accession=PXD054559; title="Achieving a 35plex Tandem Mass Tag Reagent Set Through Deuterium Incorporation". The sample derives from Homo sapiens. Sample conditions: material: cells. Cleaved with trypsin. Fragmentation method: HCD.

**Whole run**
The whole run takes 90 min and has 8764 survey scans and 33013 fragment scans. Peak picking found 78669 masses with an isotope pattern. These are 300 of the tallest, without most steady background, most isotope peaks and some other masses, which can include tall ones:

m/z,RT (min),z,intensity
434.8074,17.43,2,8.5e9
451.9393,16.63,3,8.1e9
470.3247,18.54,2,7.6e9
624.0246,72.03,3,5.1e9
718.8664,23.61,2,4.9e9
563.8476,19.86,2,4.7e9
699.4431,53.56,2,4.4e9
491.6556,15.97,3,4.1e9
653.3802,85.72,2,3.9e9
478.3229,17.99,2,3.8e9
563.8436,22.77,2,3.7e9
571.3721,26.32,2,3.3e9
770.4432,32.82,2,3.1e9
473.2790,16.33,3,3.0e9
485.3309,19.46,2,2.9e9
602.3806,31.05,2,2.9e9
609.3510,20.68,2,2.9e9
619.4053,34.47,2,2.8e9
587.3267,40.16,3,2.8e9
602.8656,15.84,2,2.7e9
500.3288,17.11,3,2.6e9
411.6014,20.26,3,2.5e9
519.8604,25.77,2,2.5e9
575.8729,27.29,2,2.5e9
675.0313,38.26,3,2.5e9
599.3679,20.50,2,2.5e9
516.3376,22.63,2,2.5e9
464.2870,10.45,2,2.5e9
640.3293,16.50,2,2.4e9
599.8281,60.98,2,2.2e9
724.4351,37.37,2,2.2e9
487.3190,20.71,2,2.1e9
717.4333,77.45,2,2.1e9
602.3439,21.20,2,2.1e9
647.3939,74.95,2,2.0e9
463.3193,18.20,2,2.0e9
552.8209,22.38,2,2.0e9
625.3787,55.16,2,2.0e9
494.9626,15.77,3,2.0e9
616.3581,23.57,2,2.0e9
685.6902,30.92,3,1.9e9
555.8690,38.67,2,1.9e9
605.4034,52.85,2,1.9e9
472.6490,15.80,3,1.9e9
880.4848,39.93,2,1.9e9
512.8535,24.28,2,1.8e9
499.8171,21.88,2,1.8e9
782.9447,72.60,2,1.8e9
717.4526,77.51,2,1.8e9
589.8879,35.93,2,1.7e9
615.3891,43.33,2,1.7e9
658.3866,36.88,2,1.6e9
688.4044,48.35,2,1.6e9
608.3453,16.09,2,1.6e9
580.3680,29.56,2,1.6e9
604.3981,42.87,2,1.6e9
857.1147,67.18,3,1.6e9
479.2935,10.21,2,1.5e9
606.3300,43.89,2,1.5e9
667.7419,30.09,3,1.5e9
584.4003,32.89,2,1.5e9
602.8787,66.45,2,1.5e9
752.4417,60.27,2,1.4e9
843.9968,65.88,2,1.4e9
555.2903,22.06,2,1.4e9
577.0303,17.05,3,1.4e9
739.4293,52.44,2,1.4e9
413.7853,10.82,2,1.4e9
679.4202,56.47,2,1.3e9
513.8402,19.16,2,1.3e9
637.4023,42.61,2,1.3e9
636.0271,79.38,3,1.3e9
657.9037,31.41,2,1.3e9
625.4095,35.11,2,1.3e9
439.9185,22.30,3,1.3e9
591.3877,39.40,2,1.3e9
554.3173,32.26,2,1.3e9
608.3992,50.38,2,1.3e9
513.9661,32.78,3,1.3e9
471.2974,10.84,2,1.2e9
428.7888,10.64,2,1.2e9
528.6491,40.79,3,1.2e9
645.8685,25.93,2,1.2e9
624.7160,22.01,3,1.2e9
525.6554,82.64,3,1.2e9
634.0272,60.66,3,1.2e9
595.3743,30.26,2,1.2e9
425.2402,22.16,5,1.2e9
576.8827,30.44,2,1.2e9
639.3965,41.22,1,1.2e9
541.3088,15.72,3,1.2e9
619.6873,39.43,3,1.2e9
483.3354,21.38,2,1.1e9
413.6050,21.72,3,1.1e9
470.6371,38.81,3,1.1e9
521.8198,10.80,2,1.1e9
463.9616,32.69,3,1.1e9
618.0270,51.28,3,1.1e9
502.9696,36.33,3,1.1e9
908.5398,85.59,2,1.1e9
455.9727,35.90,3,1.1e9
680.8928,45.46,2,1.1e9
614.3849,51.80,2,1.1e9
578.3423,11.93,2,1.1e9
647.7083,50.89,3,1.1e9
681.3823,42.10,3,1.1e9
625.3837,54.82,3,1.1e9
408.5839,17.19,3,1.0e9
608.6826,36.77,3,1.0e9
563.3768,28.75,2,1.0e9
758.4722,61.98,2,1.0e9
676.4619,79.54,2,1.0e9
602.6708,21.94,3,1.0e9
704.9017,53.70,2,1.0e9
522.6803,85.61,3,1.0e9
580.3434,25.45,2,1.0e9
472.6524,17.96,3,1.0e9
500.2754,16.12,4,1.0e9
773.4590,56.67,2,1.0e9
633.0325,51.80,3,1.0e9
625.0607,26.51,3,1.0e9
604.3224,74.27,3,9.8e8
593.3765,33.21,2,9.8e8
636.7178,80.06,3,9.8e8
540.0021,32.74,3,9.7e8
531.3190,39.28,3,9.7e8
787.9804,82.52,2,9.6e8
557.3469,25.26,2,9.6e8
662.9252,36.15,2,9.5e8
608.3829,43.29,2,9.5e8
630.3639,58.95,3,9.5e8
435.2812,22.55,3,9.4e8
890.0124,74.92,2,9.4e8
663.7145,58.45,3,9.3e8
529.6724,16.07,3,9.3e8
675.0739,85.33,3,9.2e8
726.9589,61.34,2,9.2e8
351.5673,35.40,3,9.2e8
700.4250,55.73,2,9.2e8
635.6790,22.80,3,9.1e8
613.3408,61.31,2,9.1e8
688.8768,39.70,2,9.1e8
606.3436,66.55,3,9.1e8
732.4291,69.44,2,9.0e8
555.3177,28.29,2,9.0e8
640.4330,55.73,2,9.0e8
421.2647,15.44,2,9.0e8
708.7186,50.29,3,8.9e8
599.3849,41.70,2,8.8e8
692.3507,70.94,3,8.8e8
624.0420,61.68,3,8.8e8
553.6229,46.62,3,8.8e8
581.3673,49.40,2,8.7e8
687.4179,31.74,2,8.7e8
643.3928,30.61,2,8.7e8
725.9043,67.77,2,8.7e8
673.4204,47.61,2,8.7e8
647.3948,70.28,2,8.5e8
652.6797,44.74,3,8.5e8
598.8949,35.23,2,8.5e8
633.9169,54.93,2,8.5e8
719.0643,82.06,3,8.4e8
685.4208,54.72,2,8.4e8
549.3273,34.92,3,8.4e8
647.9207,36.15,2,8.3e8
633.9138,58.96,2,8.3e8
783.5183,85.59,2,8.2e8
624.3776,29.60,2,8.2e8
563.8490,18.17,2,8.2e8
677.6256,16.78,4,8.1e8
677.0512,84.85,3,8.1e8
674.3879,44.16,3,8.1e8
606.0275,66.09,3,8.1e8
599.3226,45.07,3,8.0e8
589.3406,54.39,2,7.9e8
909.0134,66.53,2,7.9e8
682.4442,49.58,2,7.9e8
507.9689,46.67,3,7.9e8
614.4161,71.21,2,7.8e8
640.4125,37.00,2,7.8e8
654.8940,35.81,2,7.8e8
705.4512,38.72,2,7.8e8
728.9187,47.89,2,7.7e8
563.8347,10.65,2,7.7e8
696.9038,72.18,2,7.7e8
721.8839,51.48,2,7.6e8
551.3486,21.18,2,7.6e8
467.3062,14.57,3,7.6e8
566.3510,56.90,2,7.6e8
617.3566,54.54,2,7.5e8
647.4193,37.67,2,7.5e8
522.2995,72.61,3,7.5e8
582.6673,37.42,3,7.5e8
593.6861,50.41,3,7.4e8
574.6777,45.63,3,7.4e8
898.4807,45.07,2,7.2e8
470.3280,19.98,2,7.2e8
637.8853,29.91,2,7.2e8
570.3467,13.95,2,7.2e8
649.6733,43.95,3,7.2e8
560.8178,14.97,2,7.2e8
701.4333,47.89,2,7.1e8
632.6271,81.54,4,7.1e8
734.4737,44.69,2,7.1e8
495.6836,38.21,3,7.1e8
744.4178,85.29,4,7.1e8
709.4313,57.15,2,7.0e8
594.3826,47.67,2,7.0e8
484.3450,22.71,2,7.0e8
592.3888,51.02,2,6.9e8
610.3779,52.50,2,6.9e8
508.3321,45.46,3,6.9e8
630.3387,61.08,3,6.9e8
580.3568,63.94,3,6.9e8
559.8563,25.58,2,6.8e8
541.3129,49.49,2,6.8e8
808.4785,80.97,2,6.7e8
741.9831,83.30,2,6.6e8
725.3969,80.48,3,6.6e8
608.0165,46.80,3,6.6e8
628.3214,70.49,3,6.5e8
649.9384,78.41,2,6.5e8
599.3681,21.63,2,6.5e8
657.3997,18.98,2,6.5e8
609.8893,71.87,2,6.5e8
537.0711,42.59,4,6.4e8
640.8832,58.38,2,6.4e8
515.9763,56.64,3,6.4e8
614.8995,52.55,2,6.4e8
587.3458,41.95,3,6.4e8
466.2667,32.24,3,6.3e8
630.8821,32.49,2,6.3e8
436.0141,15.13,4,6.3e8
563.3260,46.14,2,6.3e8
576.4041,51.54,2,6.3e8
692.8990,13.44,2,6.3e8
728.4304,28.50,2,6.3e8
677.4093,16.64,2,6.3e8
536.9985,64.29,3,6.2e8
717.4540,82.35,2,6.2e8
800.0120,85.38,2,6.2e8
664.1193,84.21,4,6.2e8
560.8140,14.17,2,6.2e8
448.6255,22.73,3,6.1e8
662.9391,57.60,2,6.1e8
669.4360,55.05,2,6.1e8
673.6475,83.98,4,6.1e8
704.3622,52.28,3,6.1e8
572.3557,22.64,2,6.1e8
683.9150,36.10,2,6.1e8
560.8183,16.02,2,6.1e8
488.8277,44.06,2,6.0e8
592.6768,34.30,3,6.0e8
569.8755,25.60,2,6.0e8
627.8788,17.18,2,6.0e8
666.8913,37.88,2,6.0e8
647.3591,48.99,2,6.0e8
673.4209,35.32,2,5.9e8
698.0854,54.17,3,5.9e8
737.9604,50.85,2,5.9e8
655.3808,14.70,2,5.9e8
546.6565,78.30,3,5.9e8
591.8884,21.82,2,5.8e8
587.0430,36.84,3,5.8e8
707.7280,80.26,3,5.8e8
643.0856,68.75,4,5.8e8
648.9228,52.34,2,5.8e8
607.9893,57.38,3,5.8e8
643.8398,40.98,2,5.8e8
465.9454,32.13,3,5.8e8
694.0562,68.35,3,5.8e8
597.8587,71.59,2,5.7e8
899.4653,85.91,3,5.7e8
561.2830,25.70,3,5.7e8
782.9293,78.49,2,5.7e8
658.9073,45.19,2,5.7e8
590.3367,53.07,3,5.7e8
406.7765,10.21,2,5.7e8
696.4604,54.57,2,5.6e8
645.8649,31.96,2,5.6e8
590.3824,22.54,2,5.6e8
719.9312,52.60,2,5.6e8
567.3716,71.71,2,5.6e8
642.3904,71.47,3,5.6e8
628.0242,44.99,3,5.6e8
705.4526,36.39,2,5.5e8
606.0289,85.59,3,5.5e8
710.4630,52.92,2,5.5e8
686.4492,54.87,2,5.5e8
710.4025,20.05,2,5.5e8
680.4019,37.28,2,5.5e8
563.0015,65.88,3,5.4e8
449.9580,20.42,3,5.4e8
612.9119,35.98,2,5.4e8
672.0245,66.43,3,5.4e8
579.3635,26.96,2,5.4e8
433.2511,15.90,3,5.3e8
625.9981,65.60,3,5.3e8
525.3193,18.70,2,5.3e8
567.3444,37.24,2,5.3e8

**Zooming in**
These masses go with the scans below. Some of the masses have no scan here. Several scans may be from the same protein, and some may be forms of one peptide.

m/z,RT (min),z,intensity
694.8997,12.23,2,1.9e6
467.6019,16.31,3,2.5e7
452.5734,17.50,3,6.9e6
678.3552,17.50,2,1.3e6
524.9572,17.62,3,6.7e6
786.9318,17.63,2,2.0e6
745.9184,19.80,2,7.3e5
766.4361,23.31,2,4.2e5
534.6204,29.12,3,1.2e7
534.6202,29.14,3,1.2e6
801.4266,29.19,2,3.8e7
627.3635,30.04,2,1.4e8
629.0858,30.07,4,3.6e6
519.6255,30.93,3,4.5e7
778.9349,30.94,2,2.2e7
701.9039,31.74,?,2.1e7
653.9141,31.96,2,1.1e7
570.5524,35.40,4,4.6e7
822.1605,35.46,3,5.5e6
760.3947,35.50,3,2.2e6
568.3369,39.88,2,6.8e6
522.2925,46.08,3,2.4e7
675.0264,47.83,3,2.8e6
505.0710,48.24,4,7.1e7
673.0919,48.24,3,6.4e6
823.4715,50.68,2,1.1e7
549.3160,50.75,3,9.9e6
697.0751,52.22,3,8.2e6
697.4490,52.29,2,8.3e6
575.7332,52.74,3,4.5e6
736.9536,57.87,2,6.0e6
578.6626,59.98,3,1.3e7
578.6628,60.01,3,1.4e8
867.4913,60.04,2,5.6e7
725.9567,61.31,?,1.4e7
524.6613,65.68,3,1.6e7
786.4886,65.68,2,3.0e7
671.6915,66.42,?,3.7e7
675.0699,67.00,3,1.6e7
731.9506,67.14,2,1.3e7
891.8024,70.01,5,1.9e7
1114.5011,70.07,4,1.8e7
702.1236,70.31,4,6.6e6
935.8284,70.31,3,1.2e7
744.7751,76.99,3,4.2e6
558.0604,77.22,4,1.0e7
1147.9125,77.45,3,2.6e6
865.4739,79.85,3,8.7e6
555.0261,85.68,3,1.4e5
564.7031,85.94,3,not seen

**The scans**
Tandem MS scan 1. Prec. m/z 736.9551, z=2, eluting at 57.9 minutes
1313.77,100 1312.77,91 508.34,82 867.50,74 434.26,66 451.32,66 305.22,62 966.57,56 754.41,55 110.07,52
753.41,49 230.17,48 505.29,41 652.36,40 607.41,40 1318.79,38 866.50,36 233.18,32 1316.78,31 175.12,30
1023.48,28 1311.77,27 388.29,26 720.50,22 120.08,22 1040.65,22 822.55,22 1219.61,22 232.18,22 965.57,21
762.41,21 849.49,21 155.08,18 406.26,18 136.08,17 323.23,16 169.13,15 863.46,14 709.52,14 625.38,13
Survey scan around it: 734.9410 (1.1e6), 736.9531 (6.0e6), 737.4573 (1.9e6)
Candidate peptides:
1) [TMTpro]-EAFTLVGK[TMTpro]	high, 99%
Peaks accounted for:
* 451.32 = y1
* 508.34 = y2
* 607.41 = y3
* 720.50 = y4
* 434.26 = b1
* 505.29 = b2
* 652.36 = b3
* 753.41 = b4
* 866.50 = b5
* 965.57 = b6
* 406.26 = a1
* 120.08 = Imm-F
* 305.22 = intact tag

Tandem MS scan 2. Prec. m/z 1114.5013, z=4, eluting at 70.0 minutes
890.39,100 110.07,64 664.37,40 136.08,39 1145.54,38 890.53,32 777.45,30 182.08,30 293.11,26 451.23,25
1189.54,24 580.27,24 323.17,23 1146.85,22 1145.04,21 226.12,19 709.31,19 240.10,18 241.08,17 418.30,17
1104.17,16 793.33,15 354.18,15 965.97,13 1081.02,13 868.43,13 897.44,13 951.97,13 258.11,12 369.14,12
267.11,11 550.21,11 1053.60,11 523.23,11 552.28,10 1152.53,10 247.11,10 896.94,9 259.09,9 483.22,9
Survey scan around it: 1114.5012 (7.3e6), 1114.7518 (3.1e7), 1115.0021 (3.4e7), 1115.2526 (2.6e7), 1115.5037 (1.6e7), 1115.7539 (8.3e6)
Candidate peptides:
1) [TMTpro]-LMDILYASEEHEGHTEEPEAEEQAHEQQPPQQEEY	fairly high, 90%
Peaks accounted for:
* 182.08 = y1
* 793.33 = y6
* 890.39 = y7
* 418.30 = b1
* 664.37 = b3
* 777.45 = b4
* 890.53 = b5
* 1053.60 = b6
* 868.43 = b12^2
* 896.94 = b13^2
* 1145.04 = b17^2
* 293.11 = y2-18
* 550.21 = y4-18
* 226.12 = internal QP
* 240.10 = internal EQ-18
* 241.08 = internal EE-18
* 258.11 = internal EQ
* 259.09 = internal EE
* 267.11 = internal EH
* 323.17 = internal QPP
* 354.18 = internal QQP
* 451.23 = internal QQPP
* 483.22 = internal EQQP
* 523.23 = internal HEQQ
* 580.27 = internal PPQQE
* 709.31 = internal PPQQEE
* 110.07 = Imm-H
* 136.08 = Imm-Y
* 897.44 = b13^2+i
* 1145.54 = b17^2+i

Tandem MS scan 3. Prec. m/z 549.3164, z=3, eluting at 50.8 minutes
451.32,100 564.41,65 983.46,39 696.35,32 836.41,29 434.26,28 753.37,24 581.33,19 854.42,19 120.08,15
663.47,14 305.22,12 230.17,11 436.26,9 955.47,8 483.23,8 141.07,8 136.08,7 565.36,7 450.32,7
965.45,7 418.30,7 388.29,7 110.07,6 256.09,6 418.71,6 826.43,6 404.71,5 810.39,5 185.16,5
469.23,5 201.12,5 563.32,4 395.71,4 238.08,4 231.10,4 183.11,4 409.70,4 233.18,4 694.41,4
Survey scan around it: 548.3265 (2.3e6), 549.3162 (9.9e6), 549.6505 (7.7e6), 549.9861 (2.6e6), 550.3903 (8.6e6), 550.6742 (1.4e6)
Candidate peptides:
1) [TMTpro]-EFDGTEVLK[TMTpro]	high, 99%
Peaks accounted for:
* 451.32 = y1
* 564.41 = y2
* 663.47 = y3
* 434.26 = b1
* 581.33 = b2
* 696.35 = b3
* 753.37 = b4
* 854.42 = b5
* 983.46 = b6
* 563.32 = b2-18
* 836.41 = b5-18
* 965.45 = b6-18
* 826.43 = a5
* 955.47 = a6
* 231.10 = internal TE
* 120.08 = Imm-F
* 305.22 = intact tag

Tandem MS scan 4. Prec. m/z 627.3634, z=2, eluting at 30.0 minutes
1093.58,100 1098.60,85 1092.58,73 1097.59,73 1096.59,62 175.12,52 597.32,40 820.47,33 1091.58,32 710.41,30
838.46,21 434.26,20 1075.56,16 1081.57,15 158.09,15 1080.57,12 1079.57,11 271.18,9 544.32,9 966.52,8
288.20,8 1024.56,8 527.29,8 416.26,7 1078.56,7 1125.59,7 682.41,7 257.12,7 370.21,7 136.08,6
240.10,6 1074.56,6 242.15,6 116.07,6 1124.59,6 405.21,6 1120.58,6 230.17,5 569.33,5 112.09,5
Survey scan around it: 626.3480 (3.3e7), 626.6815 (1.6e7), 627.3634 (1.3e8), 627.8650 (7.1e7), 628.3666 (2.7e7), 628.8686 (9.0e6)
Candidate peptides:
1) [TMTpro]-EYIQQLR	medium, 80%
2) [TMTpro]-EYLQQLR	very low, 20%
The I/L forms fit the peaks equally well.
Fragments explained for the leading candidate:
* 175.12 = y1
* 288.20 = y2
* 416.26 = y3
* 544.32 = y4
* 820.47 = y6
* 434.26 = b1
* 597.32 = b2
* 710.41 = b3
* 838.46 = b4
* 966.52 = b5
* 158.09 = y1-17
* 271.18 = y2-17
* 527.29 = y4-17
* 569.33 = a2
* 682.41 = a3
* 370.21 = internal IQQ
* 405.21 = internal YIQ
* 112.09 = Imm-R-17
* 136.08 = Imm-Y

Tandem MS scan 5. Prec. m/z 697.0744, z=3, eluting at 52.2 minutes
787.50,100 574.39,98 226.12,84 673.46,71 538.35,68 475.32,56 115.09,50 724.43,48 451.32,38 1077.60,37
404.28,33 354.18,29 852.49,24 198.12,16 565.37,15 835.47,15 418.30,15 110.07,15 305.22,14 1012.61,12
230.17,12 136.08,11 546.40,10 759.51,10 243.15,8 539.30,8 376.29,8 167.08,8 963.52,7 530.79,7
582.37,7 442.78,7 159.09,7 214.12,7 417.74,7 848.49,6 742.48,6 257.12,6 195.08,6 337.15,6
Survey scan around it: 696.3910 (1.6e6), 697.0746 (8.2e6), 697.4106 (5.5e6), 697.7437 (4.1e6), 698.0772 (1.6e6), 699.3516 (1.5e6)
Candidate peptides:
1) [TMTpro]-VAVVNPQPQQWSK[TMTpro]	high, 99%
Peaks accounted for:
* 451.32 = y1
* 538.35 = y2
* 724.43 = y3
* 852.49 = y4
* 1077.60 = y6
* 539.30 = y6^2
* 404.28 = b1
* 475.32 = b2
* 574.39 = b3
* 673.46 = b4
* 787.50 = b5
* 1012.61 = b7
* 835.47 = y4-17
* 417.74 = y4-18^2
* 963.52 = y5-17
* 530.79 = y6-17^2
* 376.29 = a1
* 546.40 = a3
* 759.51 = a5
* 198.12 = internal PQ-28
* 214.12 = internal VN
* 226.12 = internal PQ
* 257.12 = internal QQ
* 354.18 = internal QPQ
* 159.09 = Imm-W
* 305.22 = intact tag

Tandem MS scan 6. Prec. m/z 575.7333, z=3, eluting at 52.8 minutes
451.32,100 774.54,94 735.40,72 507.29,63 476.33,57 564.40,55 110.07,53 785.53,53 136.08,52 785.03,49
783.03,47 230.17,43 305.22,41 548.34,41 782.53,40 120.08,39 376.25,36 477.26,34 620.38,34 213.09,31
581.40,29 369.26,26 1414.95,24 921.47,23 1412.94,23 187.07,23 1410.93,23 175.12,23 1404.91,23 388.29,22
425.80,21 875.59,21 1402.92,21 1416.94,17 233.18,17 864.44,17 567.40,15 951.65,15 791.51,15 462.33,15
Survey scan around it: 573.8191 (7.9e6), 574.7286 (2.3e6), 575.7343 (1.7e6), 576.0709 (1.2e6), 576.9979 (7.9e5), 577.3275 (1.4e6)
Candidate peptides:
1) [TMTpro]-LK[TMTpro]LPTIK[TMTpro]	fairly high, 85%
Peaks accounted for:
* 451.32 = y1
* 564.40 = y2
* 875.59 = y5
* 425.80 = b2^2
* 581.40 = b5^2
* 305.22 = intact tag

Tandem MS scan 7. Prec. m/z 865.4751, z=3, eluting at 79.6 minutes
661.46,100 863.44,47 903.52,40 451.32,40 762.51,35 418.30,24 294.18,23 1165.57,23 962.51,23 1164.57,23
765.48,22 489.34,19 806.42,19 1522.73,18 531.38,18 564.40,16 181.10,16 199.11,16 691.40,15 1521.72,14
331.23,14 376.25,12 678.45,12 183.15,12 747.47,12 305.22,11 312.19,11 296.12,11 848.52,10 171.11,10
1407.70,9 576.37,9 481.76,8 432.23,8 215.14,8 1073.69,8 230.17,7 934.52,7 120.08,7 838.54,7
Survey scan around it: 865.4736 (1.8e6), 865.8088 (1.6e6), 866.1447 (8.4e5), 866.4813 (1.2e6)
Candidate peptides:
1) [TMTpro]-ALSDDGVSDLEDPTLTPLK[TMTpro]	high, 99%
Peaks accounted for:
* 451.32 = y1
* 564.40 = y2
* 661.46 = y3
* 331.23 = y3^2
* 762.51 = y4
* 1073.69 = y7
* 376.25 = b1
* 489.34 = b2
* 576.37 = b3
* 691.40 = b4
* 806.42 = b5
* 863.44 = b6
* 962.51 = b7
* 1164.57 = b9
* 1521.72 = b12
* 934.52 = a7
* 171.11 = internal PT-28
* 181.10 = internal PT-18
* 199.11 = internal PT
* 215.14 = internal TL
* 294.18 = internal PTL-18
* 312.19 = internal PTL
* 305.22 = intact tag
* 1165.57 = b9+i
* 1522.73 = b12+i

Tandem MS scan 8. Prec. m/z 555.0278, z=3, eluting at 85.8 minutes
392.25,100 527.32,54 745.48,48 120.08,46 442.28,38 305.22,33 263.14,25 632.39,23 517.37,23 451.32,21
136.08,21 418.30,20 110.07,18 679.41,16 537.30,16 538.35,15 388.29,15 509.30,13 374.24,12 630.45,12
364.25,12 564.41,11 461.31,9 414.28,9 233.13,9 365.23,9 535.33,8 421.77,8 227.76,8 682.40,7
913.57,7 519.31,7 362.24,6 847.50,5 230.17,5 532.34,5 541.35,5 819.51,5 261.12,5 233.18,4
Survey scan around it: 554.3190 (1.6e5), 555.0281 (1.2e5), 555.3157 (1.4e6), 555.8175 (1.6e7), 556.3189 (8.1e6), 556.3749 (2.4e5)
Candidate peptides:
1) [TMTpro]-VDLPLAVLSK[TMTpro]	fairly high, 90%
Peaks accounted for:
* 451.32 = y1
* 538.35 = y2
* 519.31 = b2
* 632.39 = b3
* 913.57 = b6
* 305.22 = intact tag

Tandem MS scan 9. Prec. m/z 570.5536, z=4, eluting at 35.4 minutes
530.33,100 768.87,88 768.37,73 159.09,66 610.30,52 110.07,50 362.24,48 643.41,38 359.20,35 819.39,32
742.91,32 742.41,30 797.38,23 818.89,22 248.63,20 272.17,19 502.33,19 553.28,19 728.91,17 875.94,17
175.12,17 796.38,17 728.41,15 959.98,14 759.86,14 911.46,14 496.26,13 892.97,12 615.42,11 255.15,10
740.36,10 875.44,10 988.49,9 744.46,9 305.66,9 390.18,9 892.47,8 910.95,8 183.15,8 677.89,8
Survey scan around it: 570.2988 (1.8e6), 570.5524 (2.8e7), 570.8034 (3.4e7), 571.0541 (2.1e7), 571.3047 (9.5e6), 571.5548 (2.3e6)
Candidate peptides:
1) [TMTpro]-GPALTPIRDEEWGGHSPR	high, 99%
Peaks accounted for:
* 175.12 = y1
* 272.17 = y2
* 359.20 = y3
* 496.26 = y4
* 248.63 = y4^2
* 553.28 = y5
* 610.30 = y6
* 305.66 = y6^2
* 796.38 = y7
* 768.37 = y13^2
* 818.89 = y14^2
* 875.44 = y15^2
* 910.95 = y16^2
* 362.24 = b1
* 530.33 = b3
* 643.41 = b4
* 744.46 = b5
* 677.89 = b10^2
* 742.41 = b11^2
* 892.47 = b14^2
* 255.15 = y2-17
* 390.18 = y7-17^2
* 759.86 = y13-17^2
* 502.33 = a3
* 615.42 = a4
* 740.36 = internal PIRDEE
* 110.07 = Imm-H
* 159.09 = Imm-W
* 742.91 = b11^2+i
* 768.87 = y13^2+i
* 819.39 = y14^2+i
* 875.94 = y15^2+i
* 892.97 = b14^2+i
* 911.46 = y16^2+i

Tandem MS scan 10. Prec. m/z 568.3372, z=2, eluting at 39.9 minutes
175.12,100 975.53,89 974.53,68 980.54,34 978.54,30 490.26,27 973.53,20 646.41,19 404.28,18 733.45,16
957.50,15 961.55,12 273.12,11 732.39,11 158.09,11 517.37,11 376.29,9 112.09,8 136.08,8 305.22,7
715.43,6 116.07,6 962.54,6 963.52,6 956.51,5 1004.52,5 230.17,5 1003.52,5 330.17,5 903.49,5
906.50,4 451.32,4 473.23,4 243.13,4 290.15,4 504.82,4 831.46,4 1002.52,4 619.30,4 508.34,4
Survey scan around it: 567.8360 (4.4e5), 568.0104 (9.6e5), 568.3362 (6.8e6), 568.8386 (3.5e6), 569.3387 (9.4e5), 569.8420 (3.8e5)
Candidate peptides:
1) [TMTpro]-VLESLDR	high, 99%
Peaks accounted for:
* 175.12 = y1
* 290.15 = y2
* 490.26 = y4
* 619.30 = y5
* 732.39 = y6
* 404.28 = b1
* 517.37 = b2
* 646.41 = b3
* 733.45 = b4
* 961.55 = b6
* 158.09 = y1-17
* 273.12 = y2-17
* 473.23 = y4-17
* 715.43 = b4-18
* 376.29 = a1
* 243.13 = internal LE
* 330.17 = internal LES
* 112.09 = Imm-R-17
* 305.22 = intact tag

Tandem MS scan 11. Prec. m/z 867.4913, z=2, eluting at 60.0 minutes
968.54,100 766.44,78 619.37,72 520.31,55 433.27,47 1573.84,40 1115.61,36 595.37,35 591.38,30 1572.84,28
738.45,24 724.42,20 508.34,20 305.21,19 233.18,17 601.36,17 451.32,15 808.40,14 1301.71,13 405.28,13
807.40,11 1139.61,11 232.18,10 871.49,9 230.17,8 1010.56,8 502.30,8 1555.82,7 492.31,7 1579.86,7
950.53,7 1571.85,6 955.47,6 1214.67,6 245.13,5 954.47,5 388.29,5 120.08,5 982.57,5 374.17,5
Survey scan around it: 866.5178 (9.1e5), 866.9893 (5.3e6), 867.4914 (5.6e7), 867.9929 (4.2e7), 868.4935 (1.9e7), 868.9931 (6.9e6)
Candidate peptides:
1) [TMTpro]-QSVFPFESGK[TMTpro]	high, 99%
Peaks accounted for:
* 451.32 = y1
* 508.34 = y2
* 595.37 = y3
* 724.42 = y4
* 871.49 = y5
* 968.54 = y6
* 1115.61 = y7
* 1214.67 = y8
* 1301.71 = y9
* 433.27 = b1
* 520.31 = b2
* 619.37 = b3
* 766.44 = b4
* 1010.56 = b6
* 1139.61 = b7
* 950.53 = y6-18
* 502.30 = b2-18
* 601.36 = b3-18
* 405.28 = a1
* 492.31 = a2
* 591.38 = a3
* 738.45 = a4
* 982.57 = a6
* 245.13 = internal FP
* 374.17 = internal PFE
* 120.08 = Imm-F
* 305.21 = intact tag

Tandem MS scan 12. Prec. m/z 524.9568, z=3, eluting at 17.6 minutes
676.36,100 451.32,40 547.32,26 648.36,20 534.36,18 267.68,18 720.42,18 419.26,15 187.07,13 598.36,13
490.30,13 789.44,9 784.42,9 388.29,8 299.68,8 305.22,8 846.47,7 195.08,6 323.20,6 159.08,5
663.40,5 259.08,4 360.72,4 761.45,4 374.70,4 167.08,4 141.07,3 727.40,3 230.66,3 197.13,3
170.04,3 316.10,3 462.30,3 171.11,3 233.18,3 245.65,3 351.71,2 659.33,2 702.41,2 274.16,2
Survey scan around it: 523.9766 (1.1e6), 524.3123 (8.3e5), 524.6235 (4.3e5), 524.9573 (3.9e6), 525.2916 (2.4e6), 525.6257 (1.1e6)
Candidate peptides:
1) [TMTpro]-NAGEIGEM[Oxidation]K[TMTpro]	high, 99%
Peaks accounted for:
* 451.32 = y1
* 598.36 = y2
* 299.68 = y2^2
* 727.40 = y3
* 784.42 = y4
* 419.26 = b1
* 490.30 = b2
* 547.32 = b3
* 676.36 = b4
* 789.44 = b5
* 846.47 = b6
* 534.36 = y2-64
* 267.68 = y2-64^2
* 663.40 = y3-64
* 720.42 = y4-64
* 659.33 = b4-17
* 462.30 = a2
* 648.36 = a4
* 761.45 = a5
* 159.08 = internal GE-28
* 171.11 = internal IG
* 187.07 = internal GE
* 305.22 = intact tag

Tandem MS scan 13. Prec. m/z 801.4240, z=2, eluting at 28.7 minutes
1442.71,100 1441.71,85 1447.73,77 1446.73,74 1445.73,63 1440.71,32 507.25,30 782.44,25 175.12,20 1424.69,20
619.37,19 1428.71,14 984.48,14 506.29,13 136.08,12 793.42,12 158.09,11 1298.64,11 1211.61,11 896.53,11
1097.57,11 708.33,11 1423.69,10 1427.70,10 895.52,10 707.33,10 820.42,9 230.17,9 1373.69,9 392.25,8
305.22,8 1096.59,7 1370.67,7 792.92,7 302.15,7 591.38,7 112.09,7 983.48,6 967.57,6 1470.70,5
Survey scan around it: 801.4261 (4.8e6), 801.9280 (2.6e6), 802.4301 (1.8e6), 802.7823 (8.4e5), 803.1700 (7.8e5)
Candidate peptides:
1) [TMTpro]-SNLYIAESTSGR	high, 99%
Peaks accounted for:
* 175.12 = y1
* 507.25 = y5
* 707.33 = y7
* 820.42 = y8
* 983.48 = y9
* 392.25 = b1
* 506.29 = b2
* 619.37 = b3
* 782.44 = b4
* 895.52 = b5
* 158.09 = y1-17
* 302.15 = y3-17
* 591.38 = a3
* 112.09 = Imm-R-17
* 136.08 = Imm-Y
* 305.22 = intact tag
* 896.53 = b5+i

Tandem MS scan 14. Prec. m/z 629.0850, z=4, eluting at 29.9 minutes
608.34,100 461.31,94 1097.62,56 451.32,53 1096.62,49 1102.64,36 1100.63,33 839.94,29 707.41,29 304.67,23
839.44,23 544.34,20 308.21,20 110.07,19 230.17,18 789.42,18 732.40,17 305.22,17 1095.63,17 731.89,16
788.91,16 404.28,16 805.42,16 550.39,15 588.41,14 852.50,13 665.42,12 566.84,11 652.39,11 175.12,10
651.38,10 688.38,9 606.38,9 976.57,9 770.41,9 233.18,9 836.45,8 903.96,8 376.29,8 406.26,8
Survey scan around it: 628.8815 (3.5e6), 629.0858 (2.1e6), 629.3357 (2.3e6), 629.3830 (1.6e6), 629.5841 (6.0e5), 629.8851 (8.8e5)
Candidate peptides:
1) [TMTpro]-VGM[Oxidation]VETNSQDRPVDDVK[TMTpro]	high, 99%
Peaks accounted for:
* 451.32 = y1
* 550.39 = y2
* 665.42 = y3
* 976.57 = y6
* 566.84 = y7^2
* 688.38 = y9^2
* 731.89 = y10^2
* 788.91 = y11^2
* 839.44 = y12^2
* 903.96 = y13^2
* 404.28 = b1
* 461.31 = b2
* 608.34 = b3
* 707.41 = b4
* 836.45 = b5
* 544.34 = b3-64
* 376.29 = a1
* 305.22 = intact tag
* 732.40 = y10^2+i
* 789.42 = y11^2+i
* 839.94 = y12^2+i

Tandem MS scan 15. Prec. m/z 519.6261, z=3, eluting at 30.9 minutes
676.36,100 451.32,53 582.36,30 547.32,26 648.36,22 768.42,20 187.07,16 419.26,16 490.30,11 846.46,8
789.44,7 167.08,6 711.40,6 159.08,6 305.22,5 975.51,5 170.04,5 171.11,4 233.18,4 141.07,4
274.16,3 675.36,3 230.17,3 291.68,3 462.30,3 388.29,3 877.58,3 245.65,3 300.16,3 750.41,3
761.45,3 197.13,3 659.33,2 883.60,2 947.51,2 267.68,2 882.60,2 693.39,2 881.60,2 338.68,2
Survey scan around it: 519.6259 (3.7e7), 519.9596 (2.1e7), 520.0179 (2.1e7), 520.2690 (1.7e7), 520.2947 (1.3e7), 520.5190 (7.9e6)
Relative to scan 12, the neutral mass is about 15.99 Da lighter. The peaks in common include that scan's b1, b2, b3, b4, b5, b6 and y1. Moved by the same mass, divided by the ion's charge: that scan's y2 to 582.36, y2^2 to 291.68, y3 to 711.40, y4 to 768.42.
Candidate peptides:
1) [TMTpro]-NAGEIGEMK[TMTpro]	high, 99%
Peaks accounted for:
* 451.32 = y1
* 582.36 = y2
* 291.68 = y2^2
* 711.40 = y3
* 768.42 = y4
* 419.26 = b1
* 490.30 = b2
* 547.32 = b3
* 676.36 = b4
* 789.44 = b5
* 846.46 = b6
* 975.51 = b7
* 693.39 = y3-18
* 750.41 = y4-18
* 659.33 = b4-17
* 462.30 = a2
* 648.36 = a4
* 761.45 = a5
* 947.51 = a7
* 159.08 = internal GE-28
* 171.11 = internal IG
* 187.07 = internal GE
* 300.16 = internal GEI
* 305.22 = intact tag

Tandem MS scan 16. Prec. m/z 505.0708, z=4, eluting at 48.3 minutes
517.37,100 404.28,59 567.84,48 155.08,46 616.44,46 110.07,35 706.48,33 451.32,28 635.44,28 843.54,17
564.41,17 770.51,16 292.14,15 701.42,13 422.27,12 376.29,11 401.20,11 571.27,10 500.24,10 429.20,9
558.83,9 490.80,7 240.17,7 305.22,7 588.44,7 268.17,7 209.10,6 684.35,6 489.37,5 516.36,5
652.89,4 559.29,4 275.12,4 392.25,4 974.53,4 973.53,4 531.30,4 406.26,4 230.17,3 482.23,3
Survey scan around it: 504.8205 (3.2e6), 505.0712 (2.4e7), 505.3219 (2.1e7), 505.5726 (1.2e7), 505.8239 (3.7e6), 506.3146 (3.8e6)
Candidate peptides:
1) [TMTpro]-VLVPGIPGHHAAIK[TMTpro]	high, 99%
Peaks accounted for:
* 451.32 = y1
* 564.41 = y2
* 635.44 = y3
* 706.48 = y4
* 843.54 = y5
* 422.27 = y5^2
* 490.80 = y6^2
* 567.84 = y8^2
* 652.89 = y10^2
* 701.42 = y11^2
* 404.28 = b1
* 517.37 = b2
* 616.44 = b3
* 770.51 = b5
* 376.29 = a1
* 489.37 = a2
* 588.44 = a3
* 155.08 = internal PG
* 209.10 = internal HA
* 268.17 = internal PGI
* 275.12 = internal HH
* 292.14 = internal PGH
* 429.20 = internal PGHH
* 500.24 = internal PGHHA
* 571.27 = internal PGHHAA
* 110.07 = Imm-H
* 305.22 = intact tag

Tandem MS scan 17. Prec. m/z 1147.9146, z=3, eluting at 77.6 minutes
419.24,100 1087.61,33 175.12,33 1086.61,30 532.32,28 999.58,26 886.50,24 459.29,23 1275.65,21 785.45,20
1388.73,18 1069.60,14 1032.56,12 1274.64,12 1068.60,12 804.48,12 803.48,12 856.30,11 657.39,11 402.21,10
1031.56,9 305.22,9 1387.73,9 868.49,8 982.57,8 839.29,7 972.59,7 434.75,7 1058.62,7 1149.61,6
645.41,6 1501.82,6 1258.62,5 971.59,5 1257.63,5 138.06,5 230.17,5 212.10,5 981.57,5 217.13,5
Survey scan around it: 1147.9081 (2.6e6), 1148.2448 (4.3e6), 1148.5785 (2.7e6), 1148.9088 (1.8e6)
Candidate peptides:
1) [TMTpro]-PGPTQTLSPNGENNNDIIQDNN[Deamidated]GTIIPFR	low, 55%
2) [TMTpro]-PGPTQTLSPN[Deamidated]GENNNDIIQDNNGTIIPFR	very low, 20%
3) [TMTpro]-PGPTQTLSPNGENNN[Deamidated]DIIQDNNGTIIPFR	very low, 5%
4) [TMTpro]-PGPTQTLSPNGENN[Deamidated]NDIIQDNNGTIIPFR	very low, 5%
Same sequence; the site is what is uncertain.
Fragments explained for the leading candidate:
* 175.12 = y1
* 419.24 = y3
* 532.32 = y4
* 645.41 = y5
* 803.48 = y7
* 1501.82 = y13
* 459.29 = b2
* 657.39 = b4
* 785.45 = b5
* 886.50 = b6
* 999.58 = b7
* 1086.61 = b8
* 402.21 = y3-17
* 1257.63 = y11-18
* 868.49 = b6-18
* 981.57 = b7-18
* 1068.60 = b8-18
* 971.59 = a7
* 1058.62 = a8
* 212.10 = internal PN
* 305.22 = intact tag
* 804.48 = y7+i
* 1069.60 = b8-18+i
* 1087.61 = b8+i
* 1258.62 = y11-18+i

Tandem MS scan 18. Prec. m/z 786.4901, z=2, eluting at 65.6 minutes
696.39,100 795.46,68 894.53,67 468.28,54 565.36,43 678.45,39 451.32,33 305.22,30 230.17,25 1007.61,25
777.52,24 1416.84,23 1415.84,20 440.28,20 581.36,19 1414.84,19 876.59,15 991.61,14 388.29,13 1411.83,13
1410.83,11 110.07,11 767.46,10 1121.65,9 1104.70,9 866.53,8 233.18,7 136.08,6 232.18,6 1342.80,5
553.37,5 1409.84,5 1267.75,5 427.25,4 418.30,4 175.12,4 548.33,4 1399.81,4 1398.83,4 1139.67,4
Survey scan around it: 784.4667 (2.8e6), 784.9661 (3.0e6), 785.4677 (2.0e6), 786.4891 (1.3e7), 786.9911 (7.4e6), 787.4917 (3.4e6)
Candidate peptides:
1) [TMTpro]-YIDVVINK[TMTpro]	high, 99%
Peaks accounted for:
* 451.32 = y1
* 565.36 = y2
* 678.45 = y3
* 777.52 = y4
* 876.59 = y5
* 991.61 = y6
* 1104.70 = y7
* 468.28 = b1
* 581.36 = b2
* 696.39 = b3
* 795.46 = b4
* 894.53 = b5
* 1007.61 = b6
* 1121.65 = b7
* 548.33 = y2-17
* 440.28 = a1
* 553.37 = a2
* 767.46 = a4
* 866.53 = a5
* 427.25 = internal IDVV
* 136.08 = Imm-Y
* 305.22 = intact tag

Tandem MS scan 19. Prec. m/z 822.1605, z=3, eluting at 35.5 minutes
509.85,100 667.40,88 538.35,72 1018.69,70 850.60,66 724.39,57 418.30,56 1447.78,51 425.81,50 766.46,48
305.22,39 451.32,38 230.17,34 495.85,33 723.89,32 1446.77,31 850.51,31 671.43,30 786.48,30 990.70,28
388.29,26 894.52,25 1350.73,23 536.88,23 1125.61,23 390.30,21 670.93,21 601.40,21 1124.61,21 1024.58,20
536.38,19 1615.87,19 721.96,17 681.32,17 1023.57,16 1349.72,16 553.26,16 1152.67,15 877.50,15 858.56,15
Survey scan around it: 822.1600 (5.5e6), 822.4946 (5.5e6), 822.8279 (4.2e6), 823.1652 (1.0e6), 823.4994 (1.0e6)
Candidate peptides:
1) [TMTpro]-IK[TMTpro]PAPPQTEQVESK[TMTpro]	high, 99%
Peaks accounted for:
* 451.32 = y1
* 538.35 = y2
* 667.40 = y3
* 766.46 = y4
* 894.52 = y5
* 1023.57 = y6
* 1124.61 = y7
* 1349.72 = y9
* 1446.77 = y10
* 723.89 = y10^2
* 418.30 = b1
* 850.60 = b2
* 425.81 = b2^2
* 1018.69 = b4
* 509.85 = b4^2
* 670.93 = b7^2
* 877.50 = y5-17
* 390.30 = a1
* 990.70 = a4
* 553.26 = internal PPQTE
* 601.40 = internal K[TMTpro]PA
* 681.32 = internal PPQTEQ
* 305.22 = intact tag
* 671.43 = b7^2+i
* 1024.58 = y6+i
* 1125.61 = y7+i
* 1350.73 = y9+i
* 1447.78 = y10+i

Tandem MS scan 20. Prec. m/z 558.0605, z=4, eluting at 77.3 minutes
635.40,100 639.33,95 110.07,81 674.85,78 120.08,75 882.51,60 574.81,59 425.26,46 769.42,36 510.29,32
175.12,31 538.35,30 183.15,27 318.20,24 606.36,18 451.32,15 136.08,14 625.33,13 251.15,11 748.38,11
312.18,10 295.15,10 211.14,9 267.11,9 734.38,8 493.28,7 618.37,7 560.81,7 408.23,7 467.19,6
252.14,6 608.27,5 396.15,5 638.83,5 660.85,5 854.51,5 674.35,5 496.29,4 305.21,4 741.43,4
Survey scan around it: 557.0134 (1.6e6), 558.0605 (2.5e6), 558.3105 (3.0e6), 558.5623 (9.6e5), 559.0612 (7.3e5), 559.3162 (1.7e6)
Candidate peptides:
1) [TMTpro]-GMLYLHEEAFVPILHR	high, 99%
Peaks accounted for:
* 175.12 = y1
* 312.18 = y2
* 425.26 = y3
* 538.35 = y4
* 635.40 = y5
* 318.20 = y5^2
* 493.28 = b2
* 606.36 = b3
* 769.42 = b4
* 882.51 = b5
* 510.29 = b6^2
* 574.81 = b7^2
* 639.33 = b8^2
* 674.85 = b9^2
* 748.38 = b10^2
* 295.15 = y2-17
* 408.23 = y3-17
* 618.37 = y5-17
* 741.43 = a4
* 854.51 = a5
* 183.15 = internal PI-28
* 211.14 = internal PI
* 251.15 = internal LH
* 267.11 = internal HE
* 396.15 = internal HEE
* 467.19 = internal HEEA
* 110.07 = Imm-H
* 120.08 = Imm-F
* 136.08 = Imm-Y
* 305.21 = intact tag

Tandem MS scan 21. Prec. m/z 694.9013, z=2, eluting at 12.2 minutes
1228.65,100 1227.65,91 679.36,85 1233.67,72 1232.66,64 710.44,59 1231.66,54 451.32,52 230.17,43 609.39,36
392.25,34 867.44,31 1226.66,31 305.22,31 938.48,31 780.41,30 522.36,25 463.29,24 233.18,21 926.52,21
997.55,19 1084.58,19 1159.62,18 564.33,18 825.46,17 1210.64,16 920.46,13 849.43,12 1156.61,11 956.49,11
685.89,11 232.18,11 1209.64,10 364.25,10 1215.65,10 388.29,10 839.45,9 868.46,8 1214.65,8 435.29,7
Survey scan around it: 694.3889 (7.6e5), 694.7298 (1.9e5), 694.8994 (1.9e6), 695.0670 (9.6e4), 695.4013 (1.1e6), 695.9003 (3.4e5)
Candidate peptides:
1) [TMTpro]-SATDTSAK[TMTpro]	high, 99%
Peaks accounted for:
* 451.32 = y1
* 522.36 = y2
* 609.39 = y3
* 710.44 = y4
* 825.46 = y5
* 926.52 = y6
* 997.55 = y7
* 392.25 = b1
* 463.29 = b2
* 564.33 = b3
* 679.36 = b4
* 780.41 = b5
* 867.44 = b6
* 938.48 = b7
* 849.43 = b6-18
* 920.46 = b7-18
* 364.25 = a1
* 435.29 = a2
* 839.45 = a6
* 685.89 = prec-18^2
* 305.22 = intact tag

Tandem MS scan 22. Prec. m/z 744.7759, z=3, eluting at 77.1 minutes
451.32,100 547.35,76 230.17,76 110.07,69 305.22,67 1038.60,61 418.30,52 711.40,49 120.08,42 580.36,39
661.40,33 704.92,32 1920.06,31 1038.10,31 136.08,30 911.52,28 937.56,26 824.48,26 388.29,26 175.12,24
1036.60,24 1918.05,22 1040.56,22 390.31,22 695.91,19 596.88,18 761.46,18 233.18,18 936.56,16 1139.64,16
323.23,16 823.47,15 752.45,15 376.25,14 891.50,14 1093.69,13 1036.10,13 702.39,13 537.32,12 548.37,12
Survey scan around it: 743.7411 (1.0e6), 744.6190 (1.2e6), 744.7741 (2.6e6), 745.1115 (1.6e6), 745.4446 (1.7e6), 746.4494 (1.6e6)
Candidate peptides:
1) [TMTpro]-IK[TMTpro]QDVESLMEK[TMTpro]	high, 99%
Peaks accounted for:
* 451.32 = y1
* 580.36 = y2
* 711.40 = y3
* 911.52 = y5
* 1040.56 = y6
* 1139.64 = y7
* 418.30 = b1
* 1093.69 = b4
* 547.35 = b4^2
* 596.88 = b5^2
* 661.40 = b6^2
* 704.92 = b7^2
* 761.46 = b8^2
* 891.50 = b10^2
* 695.91 = b7-18^2
* 390.31 = a1
* 305.22 = intact tag

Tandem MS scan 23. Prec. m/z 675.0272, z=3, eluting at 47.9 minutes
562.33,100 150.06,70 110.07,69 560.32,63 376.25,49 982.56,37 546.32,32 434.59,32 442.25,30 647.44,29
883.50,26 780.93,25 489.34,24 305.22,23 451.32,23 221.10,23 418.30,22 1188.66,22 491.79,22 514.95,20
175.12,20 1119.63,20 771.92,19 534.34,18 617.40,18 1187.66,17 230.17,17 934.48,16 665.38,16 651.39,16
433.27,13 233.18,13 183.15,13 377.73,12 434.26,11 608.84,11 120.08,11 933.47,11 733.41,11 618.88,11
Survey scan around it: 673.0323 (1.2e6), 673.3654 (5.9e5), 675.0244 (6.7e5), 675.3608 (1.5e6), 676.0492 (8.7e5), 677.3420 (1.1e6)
Candidate peptides:
1) [TMTpro]-QALHEVHPISSGLEAM	high, 99%
Peaks accounted for:
* 150.06 = y1
* 221.10 = y2
* 433.27 = b1
* 617.40 = b3
* 377.73 = b4^2
* 883.50 = b5
* 442.25 = b5^2
* 982.56 = b6
* 491.79 = b6^2
* 1119.63 = b7
* 560.32 = b7^2
* 608.84 = b8^2
* 665.38 = b9^2
* 780.93 = b12^2
* 771.92 = b12-18^2
* 110.07 = Imm-H
* 305.22 = intact tag

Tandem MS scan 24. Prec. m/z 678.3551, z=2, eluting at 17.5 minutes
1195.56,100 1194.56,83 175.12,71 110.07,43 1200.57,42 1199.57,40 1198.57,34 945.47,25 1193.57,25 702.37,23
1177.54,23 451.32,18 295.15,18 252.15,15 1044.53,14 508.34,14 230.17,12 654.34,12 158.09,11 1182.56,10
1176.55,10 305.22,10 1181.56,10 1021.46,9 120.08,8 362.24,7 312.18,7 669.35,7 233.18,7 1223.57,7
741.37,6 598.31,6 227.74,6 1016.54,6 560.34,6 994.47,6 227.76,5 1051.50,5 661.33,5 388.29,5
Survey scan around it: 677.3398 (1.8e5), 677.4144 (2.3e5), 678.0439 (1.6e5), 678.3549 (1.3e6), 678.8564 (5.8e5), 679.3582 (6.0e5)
Candidate peptides:
1) [TMTpro]-GYESFGVHR	high, 99%
Peaks accounted for:
* 175.12 = y1
* 312.18 = y2
* 702.37 = y6
* 994.47 = y8
* 362.24 = b1
* 654.34 = b3
* 741.37 = b4
* 945.47 = b6
* 1044.53 = b7
* 158.09 = y1-17
* 295.15 = y2-17
* 598.31 = y5-17
* 1016.54 = a7
* 669.35 = prec-18^2
* 110.07 = Imm-H
* 120.08 = Imm-F
* 305.22 = intact tag

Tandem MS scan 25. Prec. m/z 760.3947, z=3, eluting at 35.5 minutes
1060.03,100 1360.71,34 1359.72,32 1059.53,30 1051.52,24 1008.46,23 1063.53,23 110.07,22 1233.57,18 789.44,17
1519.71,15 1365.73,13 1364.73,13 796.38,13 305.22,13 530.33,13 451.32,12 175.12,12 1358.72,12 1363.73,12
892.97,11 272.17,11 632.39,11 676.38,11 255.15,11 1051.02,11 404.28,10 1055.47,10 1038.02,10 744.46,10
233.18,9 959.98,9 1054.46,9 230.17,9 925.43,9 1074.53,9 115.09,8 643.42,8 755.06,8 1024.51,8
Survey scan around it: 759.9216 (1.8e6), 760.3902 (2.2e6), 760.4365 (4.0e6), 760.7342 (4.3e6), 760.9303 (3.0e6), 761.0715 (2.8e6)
The same neutral mass as scan 9, in a different charge state and at about the same time. Recurring here: scan 9's b3, b5, y1, y2 and y7.
Candidate peptides:
1) [TMTpro]-GPALTPIRDEEWGGHSPR	fairly high, 90%
Peaks accounted for:
* 175.12 = y1
* 272.17 = y2
* 796.38 = y7
* 925.43 = y8
* 1054.46 = y9
* 530.33 = b3
* 744.46 = b5
* 255.15 = y2-17
* 110.07 = Imm-H
* 305.22 = intact tag
* 1055.47 = y9+i

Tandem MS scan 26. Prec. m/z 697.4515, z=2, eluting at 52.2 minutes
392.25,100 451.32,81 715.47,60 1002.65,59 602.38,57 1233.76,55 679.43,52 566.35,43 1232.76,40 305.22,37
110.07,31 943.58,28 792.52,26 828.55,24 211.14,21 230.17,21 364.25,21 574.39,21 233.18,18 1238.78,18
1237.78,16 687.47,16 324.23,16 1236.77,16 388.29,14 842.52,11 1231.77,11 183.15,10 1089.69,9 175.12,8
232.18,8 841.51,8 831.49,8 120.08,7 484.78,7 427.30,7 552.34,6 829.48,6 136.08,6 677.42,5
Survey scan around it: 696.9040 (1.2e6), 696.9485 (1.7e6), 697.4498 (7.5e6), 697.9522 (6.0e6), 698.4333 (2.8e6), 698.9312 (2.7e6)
Candidate peptides:
1) [TMTpro]-SPLIIDK[TMTpro]	fairly high, 95%
Peaks accounted for:
* 451.32 = y1
* 566.35 = y2
* 679.43 = y3
* 792.52 = y4
* 1002.65 = y6
* 392.25 = b1
* 602.38 = b3
* 715.47 = b4
* 828.55 = b5
* 943.58 = b6
* 364.25 = a1
* 574.39 = a3
* 687.47 = a4
* 183.15 = internal PL-28
* 211.14 = internal PL
* 324.23 = internal PLI
* 552.34 = internal PLIID
* 305.22 = intact tag

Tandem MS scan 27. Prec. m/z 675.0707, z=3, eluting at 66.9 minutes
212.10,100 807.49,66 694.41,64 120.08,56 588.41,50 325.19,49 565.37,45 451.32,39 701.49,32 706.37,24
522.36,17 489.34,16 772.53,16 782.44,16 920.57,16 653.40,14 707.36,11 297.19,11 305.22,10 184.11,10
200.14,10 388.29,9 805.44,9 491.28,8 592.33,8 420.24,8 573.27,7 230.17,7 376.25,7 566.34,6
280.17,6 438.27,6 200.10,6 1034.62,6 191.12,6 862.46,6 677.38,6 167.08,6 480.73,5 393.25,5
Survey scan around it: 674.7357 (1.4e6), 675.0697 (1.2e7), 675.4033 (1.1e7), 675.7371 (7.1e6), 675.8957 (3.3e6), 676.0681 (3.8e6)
Candidate peptides:
1) [TMTpro]-ALVIAQNNIEMAK[TMTpro]	high, 99%
Peaks accounted for:
* 451.32 = y1
* 522.36 = y2
* 653.40 = y3
* 782.44 = y4
* 376.25 = b1
* 489.34 = b2
* 588.41 = b3
* 701.49 = b4
* 772.53 = b5
* 305.22 = intact tag

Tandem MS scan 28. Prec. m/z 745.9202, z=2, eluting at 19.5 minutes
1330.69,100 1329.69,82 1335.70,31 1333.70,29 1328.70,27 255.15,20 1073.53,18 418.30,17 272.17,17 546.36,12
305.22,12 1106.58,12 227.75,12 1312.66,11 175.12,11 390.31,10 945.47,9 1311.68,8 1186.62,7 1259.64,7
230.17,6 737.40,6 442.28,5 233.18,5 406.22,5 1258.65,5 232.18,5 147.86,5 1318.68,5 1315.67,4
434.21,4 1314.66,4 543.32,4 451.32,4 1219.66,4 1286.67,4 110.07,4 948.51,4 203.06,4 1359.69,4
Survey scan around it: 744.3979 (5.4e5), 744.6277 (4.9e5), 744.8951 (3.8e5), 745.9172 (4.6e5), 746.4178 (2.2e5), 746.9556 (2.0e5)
Candidate peptides:
1) [TMTpro]-LQSNSNTGIPR	high, 99%
Peaks accounted for:
* 175.12 = y1
* 272.17 = y2
* 442.28 = y4
* 543.32 = y5
* 945.47 = y9
* 1073.53 = y10
* 418.30 = b1
* 546.36 = b2
* 948.51 = b6
* 1106.58 = b8
* 1219.66 = b9
* 255.15 = y2-17
* 390.31 = a1
* 737.40 = prec-17^2
* 305.22 = intact tag

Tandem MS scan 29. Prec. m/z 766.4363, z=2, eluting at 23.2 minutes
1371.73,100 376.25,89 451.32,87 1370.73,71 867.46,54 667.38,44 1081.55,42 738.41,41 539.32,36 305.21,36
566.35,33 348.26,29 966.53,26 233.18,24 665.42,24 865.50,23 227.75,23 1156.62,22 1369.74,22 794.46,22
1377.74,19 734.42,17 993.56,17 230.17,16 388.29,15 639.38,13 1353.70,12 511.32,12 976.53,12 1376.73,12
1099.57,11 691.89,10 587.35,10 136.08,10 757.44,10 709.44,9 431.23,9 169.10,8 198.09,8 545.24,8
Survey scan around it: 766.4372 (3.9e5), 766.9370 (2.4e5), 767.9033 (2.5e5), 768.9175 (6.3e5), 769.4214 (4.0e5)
Candidate peptides:
1) [TMTpro]-AYQAEVDK[TMTpro]	high, 99%
Peaks accounted for:
* 451.32 = y1
* 566.35 = y2
* 665.42 = y3
* 794.46 = y4
* 865.50 = y5
* 993.56 = y6
* 1156.62 = y7
* 376.25 = b1
* 539.32 = b2
* 667.38 = b3
* 738.41 = b4
* 867.46 = b5
* 966.53 = b6
* 1081.55 = b7
* 976.53 = y6-17
* 348.26 = a1
* 511.32 = a2
* 639.38 = a3
* 136.08 = Imm-Y
* 305.21 = intact tag

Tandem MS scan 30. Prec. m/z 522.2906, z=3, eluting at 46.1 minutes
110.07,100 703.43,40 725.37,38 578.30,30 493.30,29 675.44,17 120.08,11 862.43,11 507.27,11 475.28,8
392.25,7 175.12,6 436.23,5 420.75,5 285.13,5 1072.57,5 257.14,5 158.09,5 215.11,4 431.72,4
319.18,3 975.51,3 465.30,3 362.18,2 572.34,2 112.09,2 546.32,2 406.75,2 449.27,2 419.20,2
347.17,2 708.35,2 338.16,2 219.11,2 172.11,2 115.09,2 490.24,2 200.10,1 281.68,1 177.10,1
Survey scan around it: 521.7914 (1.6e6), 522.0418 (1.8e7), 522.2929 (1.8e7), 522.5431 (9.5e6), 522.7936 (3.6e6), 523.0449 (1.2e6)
Candidate peptides:
1) [TMTpro]-STPLHFAAGFGR	high, 99%
Peaks accounted for:
* 175.12 = y1
* 436.23 = y4
* 507.27 = y5
* 578.30 = y6
* 725.37 = y7
* 862.43 = y8
* 431.72 = y8^2
* 975.51 = y9
* 1072.57 = y10
* 392.25 = b1
* 493.30 = b2
* 703.43 = b4
* 420.75 = b5^2
* 158.09 = y1-17
* 215.11 = y2-17
* 362.18 = y3-17
* 419.20 = y4-17
* 490.24 = y5-17
* 708.35 = y7-17
* 475.28 = b2-18
* 572.34 = b3-18
* 465.30 = a2
* 675.44 = a4
* 200.10 = internal AAG
* 219.11 = internal FA
* 257.14 = internal HF-28
* 285.13 = internal HF
* 347.17 = internal FAAG
* 110.07 = Imm-H
* 112.09 = Imm-R-17
* 120.08 = Imm-F

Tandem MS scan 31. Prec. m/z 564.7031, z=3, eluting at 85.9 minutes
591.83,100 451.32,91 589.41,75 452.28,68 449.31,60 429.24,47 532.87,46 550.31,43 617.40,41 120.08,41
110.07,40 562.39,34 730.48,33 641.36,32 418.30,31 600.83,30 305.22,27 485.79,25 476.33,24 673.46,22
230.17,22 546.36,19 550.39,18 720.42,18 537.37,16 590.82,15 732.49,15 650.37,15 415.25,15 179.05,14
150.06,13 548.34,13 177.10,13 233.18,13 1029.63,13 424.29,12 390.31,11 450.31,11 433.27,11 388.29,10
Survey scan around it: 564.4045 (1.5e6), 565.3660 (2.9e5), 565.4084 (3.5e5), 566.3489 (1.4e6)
Candidate peptides:
1) [TMTpro]-QLAILADLVK[TMTpro]	high, 99%
Peaks accounted for:
* 451.32 = y1
* 550.39 = y2
* 433.27 = b1
* 546.36 = b2
* 617.40 = b3
* 730.48 = b4
* 1029.63 = b7
* 305.22 = intact tag

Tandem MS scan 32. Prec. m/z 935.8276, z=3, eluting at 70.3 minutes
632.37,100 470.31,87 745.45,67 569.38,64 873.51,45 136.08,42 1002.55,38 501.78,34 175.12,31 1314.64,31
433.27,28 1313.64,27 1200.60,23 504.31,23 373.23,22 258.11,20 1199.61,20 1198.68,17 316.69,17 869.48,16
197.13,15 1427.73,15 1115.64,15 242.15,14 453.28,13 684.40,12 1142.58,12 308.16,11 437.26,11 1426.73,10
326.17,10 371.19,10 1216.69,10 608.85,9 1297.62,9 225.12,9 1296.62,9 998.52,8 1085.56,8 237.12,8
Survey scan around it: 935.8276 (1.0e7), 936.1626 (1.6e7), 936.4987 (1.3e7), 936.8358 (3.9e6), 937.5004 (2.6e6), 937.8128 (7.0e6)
Candidate peptides:
1) [TMTpro]-QAQLQELTYLNGGSENADVPVVR	high, 99%
Peaks accounted for:
* 175.12 = y1
* 470.31 = y4
* 569.38 = y5
* 684.40 = y6
* 869.48 = y8
* 998.52 = y9
* 1085.56 = y10
* 1142.58 = y11
* 1199.61 = y12
* 1313.64 = y13
* 1426.73 = y14
* 433.27 = b1
* 504.31 = b2
* 632.37 = b3
* 745.45 = b4
* 873.51 = b5
* 1002.55 = b6
* 1115.64 = b7
* 1216.69 = b8
* 453.28 = y4-17
* 1296.62 = y13-17
* 1198.68 = b8-18
* 197.13 = internal VP
* 242.15 = internal QL
* 258.11 = internal QE
* 371.19 = internal LQE
* 136.08 = Imm-Y
* 1297.62 = y13-17+i
* 1314.64 = y13+i
* 1427.73 = y14+i

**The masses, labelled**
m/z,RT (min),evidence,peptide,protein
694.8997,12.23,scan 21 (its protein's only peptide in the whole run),[TMTpro]-SATDTSAK[TMTpro],NEPRO (rests on one peptide)
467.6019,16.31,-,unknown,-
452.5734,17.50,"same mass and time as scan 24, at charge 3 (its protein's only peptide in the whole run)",[TMTpro]-GYESFGVHR,GBE1 (rests on one peptide)
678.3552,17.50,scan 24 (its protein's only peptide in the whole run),[TMTpro]-GYESFGVHR,GBE1 (rests on one peptide)
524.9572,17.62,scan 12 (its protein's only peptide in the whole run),[TMTpro]-NAGEIGEM[Oxidation]K[TMTpro],YBX3 (rests on one peptide)
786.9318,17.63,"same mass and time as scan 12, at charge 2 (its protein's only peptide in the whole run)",[TMTpro]-NAGEIGEM[Oxidation]K[TMTpro],YBX3 (rests on one peptide)
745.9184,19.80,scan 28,[TMTpro]-LQSNSNTGIPR,JMJD1C
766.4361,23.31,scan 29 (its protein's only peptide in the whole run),[TMTpro]-AYQAEVDK[TMTpro],CLIP2 (rests on one peptide)
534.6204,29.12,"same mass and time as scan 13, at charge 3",[TMTpro]-SNLYIAESTSGR,MRPL22
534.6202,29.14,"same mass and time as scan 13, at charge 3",[TMTpro]-SNLYIAESTSGR,MRPL22
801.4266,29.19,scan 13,[TMTpro]-SNLYIAESTSGR,MRPL22
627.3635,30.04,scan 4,[TMTpro]-EYIQQLR (I or L uncertain),MRPL22 (or a close relative)
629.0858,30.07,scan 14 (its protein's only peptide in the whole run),[TMTpro]-VGM[Oxidation]VETNSQDRPVDDVK[TMTpro],PPIL1 (rests on one peptide)
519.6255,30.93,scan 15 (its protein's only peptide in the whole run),[TMTpro]-NAGEIGEMK[TMTpro],YBX3 (rests on one peptide)
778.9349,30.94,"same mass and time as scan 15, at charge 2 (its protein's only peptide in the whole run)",[TMTpro]-NAGEIGEMK[TMTpro],YBX3 (rests on one peptide)
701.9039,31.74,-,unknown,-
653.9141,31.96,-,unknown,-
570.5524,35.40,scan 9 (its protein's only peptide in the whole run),[TMTpro]-GPALTPIRDEEWGGHSPR,LSR (rests on one peptide)
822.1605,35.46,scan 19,[TMTpro]-IK[TMTpro]PAPPQTEQVESK[TMTpro],WDR43
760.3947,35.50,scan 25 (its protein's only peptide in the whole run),[TMTpro]-GPALTPIRDEEWGGHSPR,LSR (rests on one peptide)
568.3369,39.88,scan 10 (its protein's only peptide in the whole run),[TMTpro]-VLESLDR,BRI3BP (rests on one peptide)
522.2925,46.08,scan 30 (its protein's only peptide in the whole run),[TMTpro]-STPLHFAAGFGR,TNKS2 (rests on one peptide)
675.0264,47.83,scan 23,[TMTpro]-QALHEVHPISSGLEAM,CBL
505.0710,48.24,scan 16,[TMTpro]-VLVPGIPGHHAAIK[TMTpro],WDR43
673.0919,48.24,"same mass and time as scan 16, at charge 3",[TMTpro]-VLVPGIPGHHAAIK[TMTpro],WDR43
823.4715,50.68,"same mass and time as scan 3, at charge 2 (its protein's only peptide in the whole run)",[TMTpro]-EFDGTEVLK[TMTpro],IFT81 (rests on one peptide)
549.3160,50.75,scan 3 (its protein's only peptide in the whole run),[TMTpro]-EFDGTEVLK[TMTpro],IFT81 (rests on one peptide)
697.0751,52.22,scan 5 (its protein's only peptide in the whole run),[TMTpro]-VAVVNPQPQQWSK[TMTpro],RAPH1 (rests on one peptide)
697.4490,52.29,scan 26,[TMTpro]-SPLIIDK[TMTpro],JMJD1C
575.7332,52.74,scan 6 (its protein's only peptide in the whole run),[TMTpro]-LK[TMTpro]LPTIK[TMTpro],PRX (rests on one peptide)
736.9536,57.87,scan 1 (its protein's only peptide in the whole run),[TMTpro]-EAFTLVGK[TMTpro],UBOX5 (rests on one peptide)
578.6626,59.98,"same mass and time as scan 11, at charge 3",[TMTpro]-QSVFPFESGK[TMTpro],LGALS3
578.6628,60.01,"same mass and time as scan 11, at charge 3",[TMTpro]-QSVFPFESGK[TMTpro],LGALS3
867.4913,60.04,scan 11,[TMTpro]-QSVFPFESGK[TMTpro],LGALS3
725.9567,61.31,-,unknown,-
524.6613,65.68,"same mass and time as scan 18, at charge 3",[TMTpro]-YIDVVINK[TMTpro],KHDRBS3
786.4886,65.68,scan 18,[TMTpro]-YIDVVINK[TMTpro],KHDRBS3
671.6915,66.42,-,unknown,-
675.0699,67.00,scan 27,[TMTpro]-ALVIAQNNIEMAK[TMTpro],CBL
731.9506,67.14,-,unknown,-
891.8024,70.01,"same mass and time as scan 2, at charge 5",[TMTpro]-LMDILYASEEHEGHTEEPEAEEQAHEQQPPQQEEY,MAPRE2
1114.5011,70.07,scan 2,[TMTpro]-LMDILYASEEHEGHTEEPEAEEQAHEQQPPQQEEY,MAPRE2
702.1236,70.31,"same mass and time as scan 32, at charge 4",[TMTpro]-QAQLQELTYLNGGSENADVPVVR,KHDRBS3
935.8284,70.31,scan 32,[TMTpro]-QAQLQELTYLNGGSENADVPVVR,KHDRBS3
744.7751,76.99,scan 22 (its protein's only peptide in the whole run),[TMTpro]-IK[TMTpro]QDVESLMEK[TMTpro],CCDC91 (rests on one peptide)
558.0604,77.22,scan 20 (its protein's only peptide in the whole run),[TMTpro]-GMLYLHEEAFVPILHR,MAP3K21 (rests on one peptide)
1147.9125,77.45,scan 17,[TMTpro]-PGPTQTLSPNGENNNDIIQDNN[Deamidated]GTIIPFR (site uncertain),MAPRE2
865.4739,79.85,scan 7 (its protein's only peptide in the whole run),[TMTpro]-ALSDDGVSDLEDPTLTPLK[TMTpro],GSDME (rests on one peptide)
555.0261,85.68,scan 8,[TMTpro]-VDLPLAVLSK[TMTpro],DCTPP1
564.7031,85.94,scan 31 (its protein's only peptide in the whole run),[TMTpro]-QLAILADLVK[TMTpro],ENTPD7 (rests on one peptide)

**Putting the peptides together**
- Scans 2 and 17: 2 peptides of Microtubule-associated protein RP/EB family member 2 (MAPRE2, Q15555). These scans cover residues 2-30 and 293-327 of its 327 residues.
- Scans 4 and 13: 2 peptides of Large ribosomal subunit protein uL22m (MRPL22, Q9NWU5). These scans cover residues 132-143 and 192-198 of its 206 residues. 1 of the peptides could also come from a close relative.
- Scans 16 and 19: 2 peptides of WD repeat-containing protein 43 (WDR43, Q15061). These scans cover residues 403-428 of its 677 residues.
- Scans 18 and 32: 2 peptides of KH domain-containing, RNA-binding, signal transduction-associated protein 3 (KHDRBS3, O75525). These scans cover residues 45-52 and 165-187 of its 346 residues.
- Scans 23 and 27: 2 peptides of E3 ubiquitin-protein ligase CBL (CBL, P22681). These scans cover residues 207-222 and 877-889 of its 906 residues.
- Scans 26 and 28: 2 peptides of Probable JmjC domain-containing histone demethylation protein 2C (JMJD1C, Q15652). These scans cover residues 701-707 and 1686-1696 of its 2540 residues.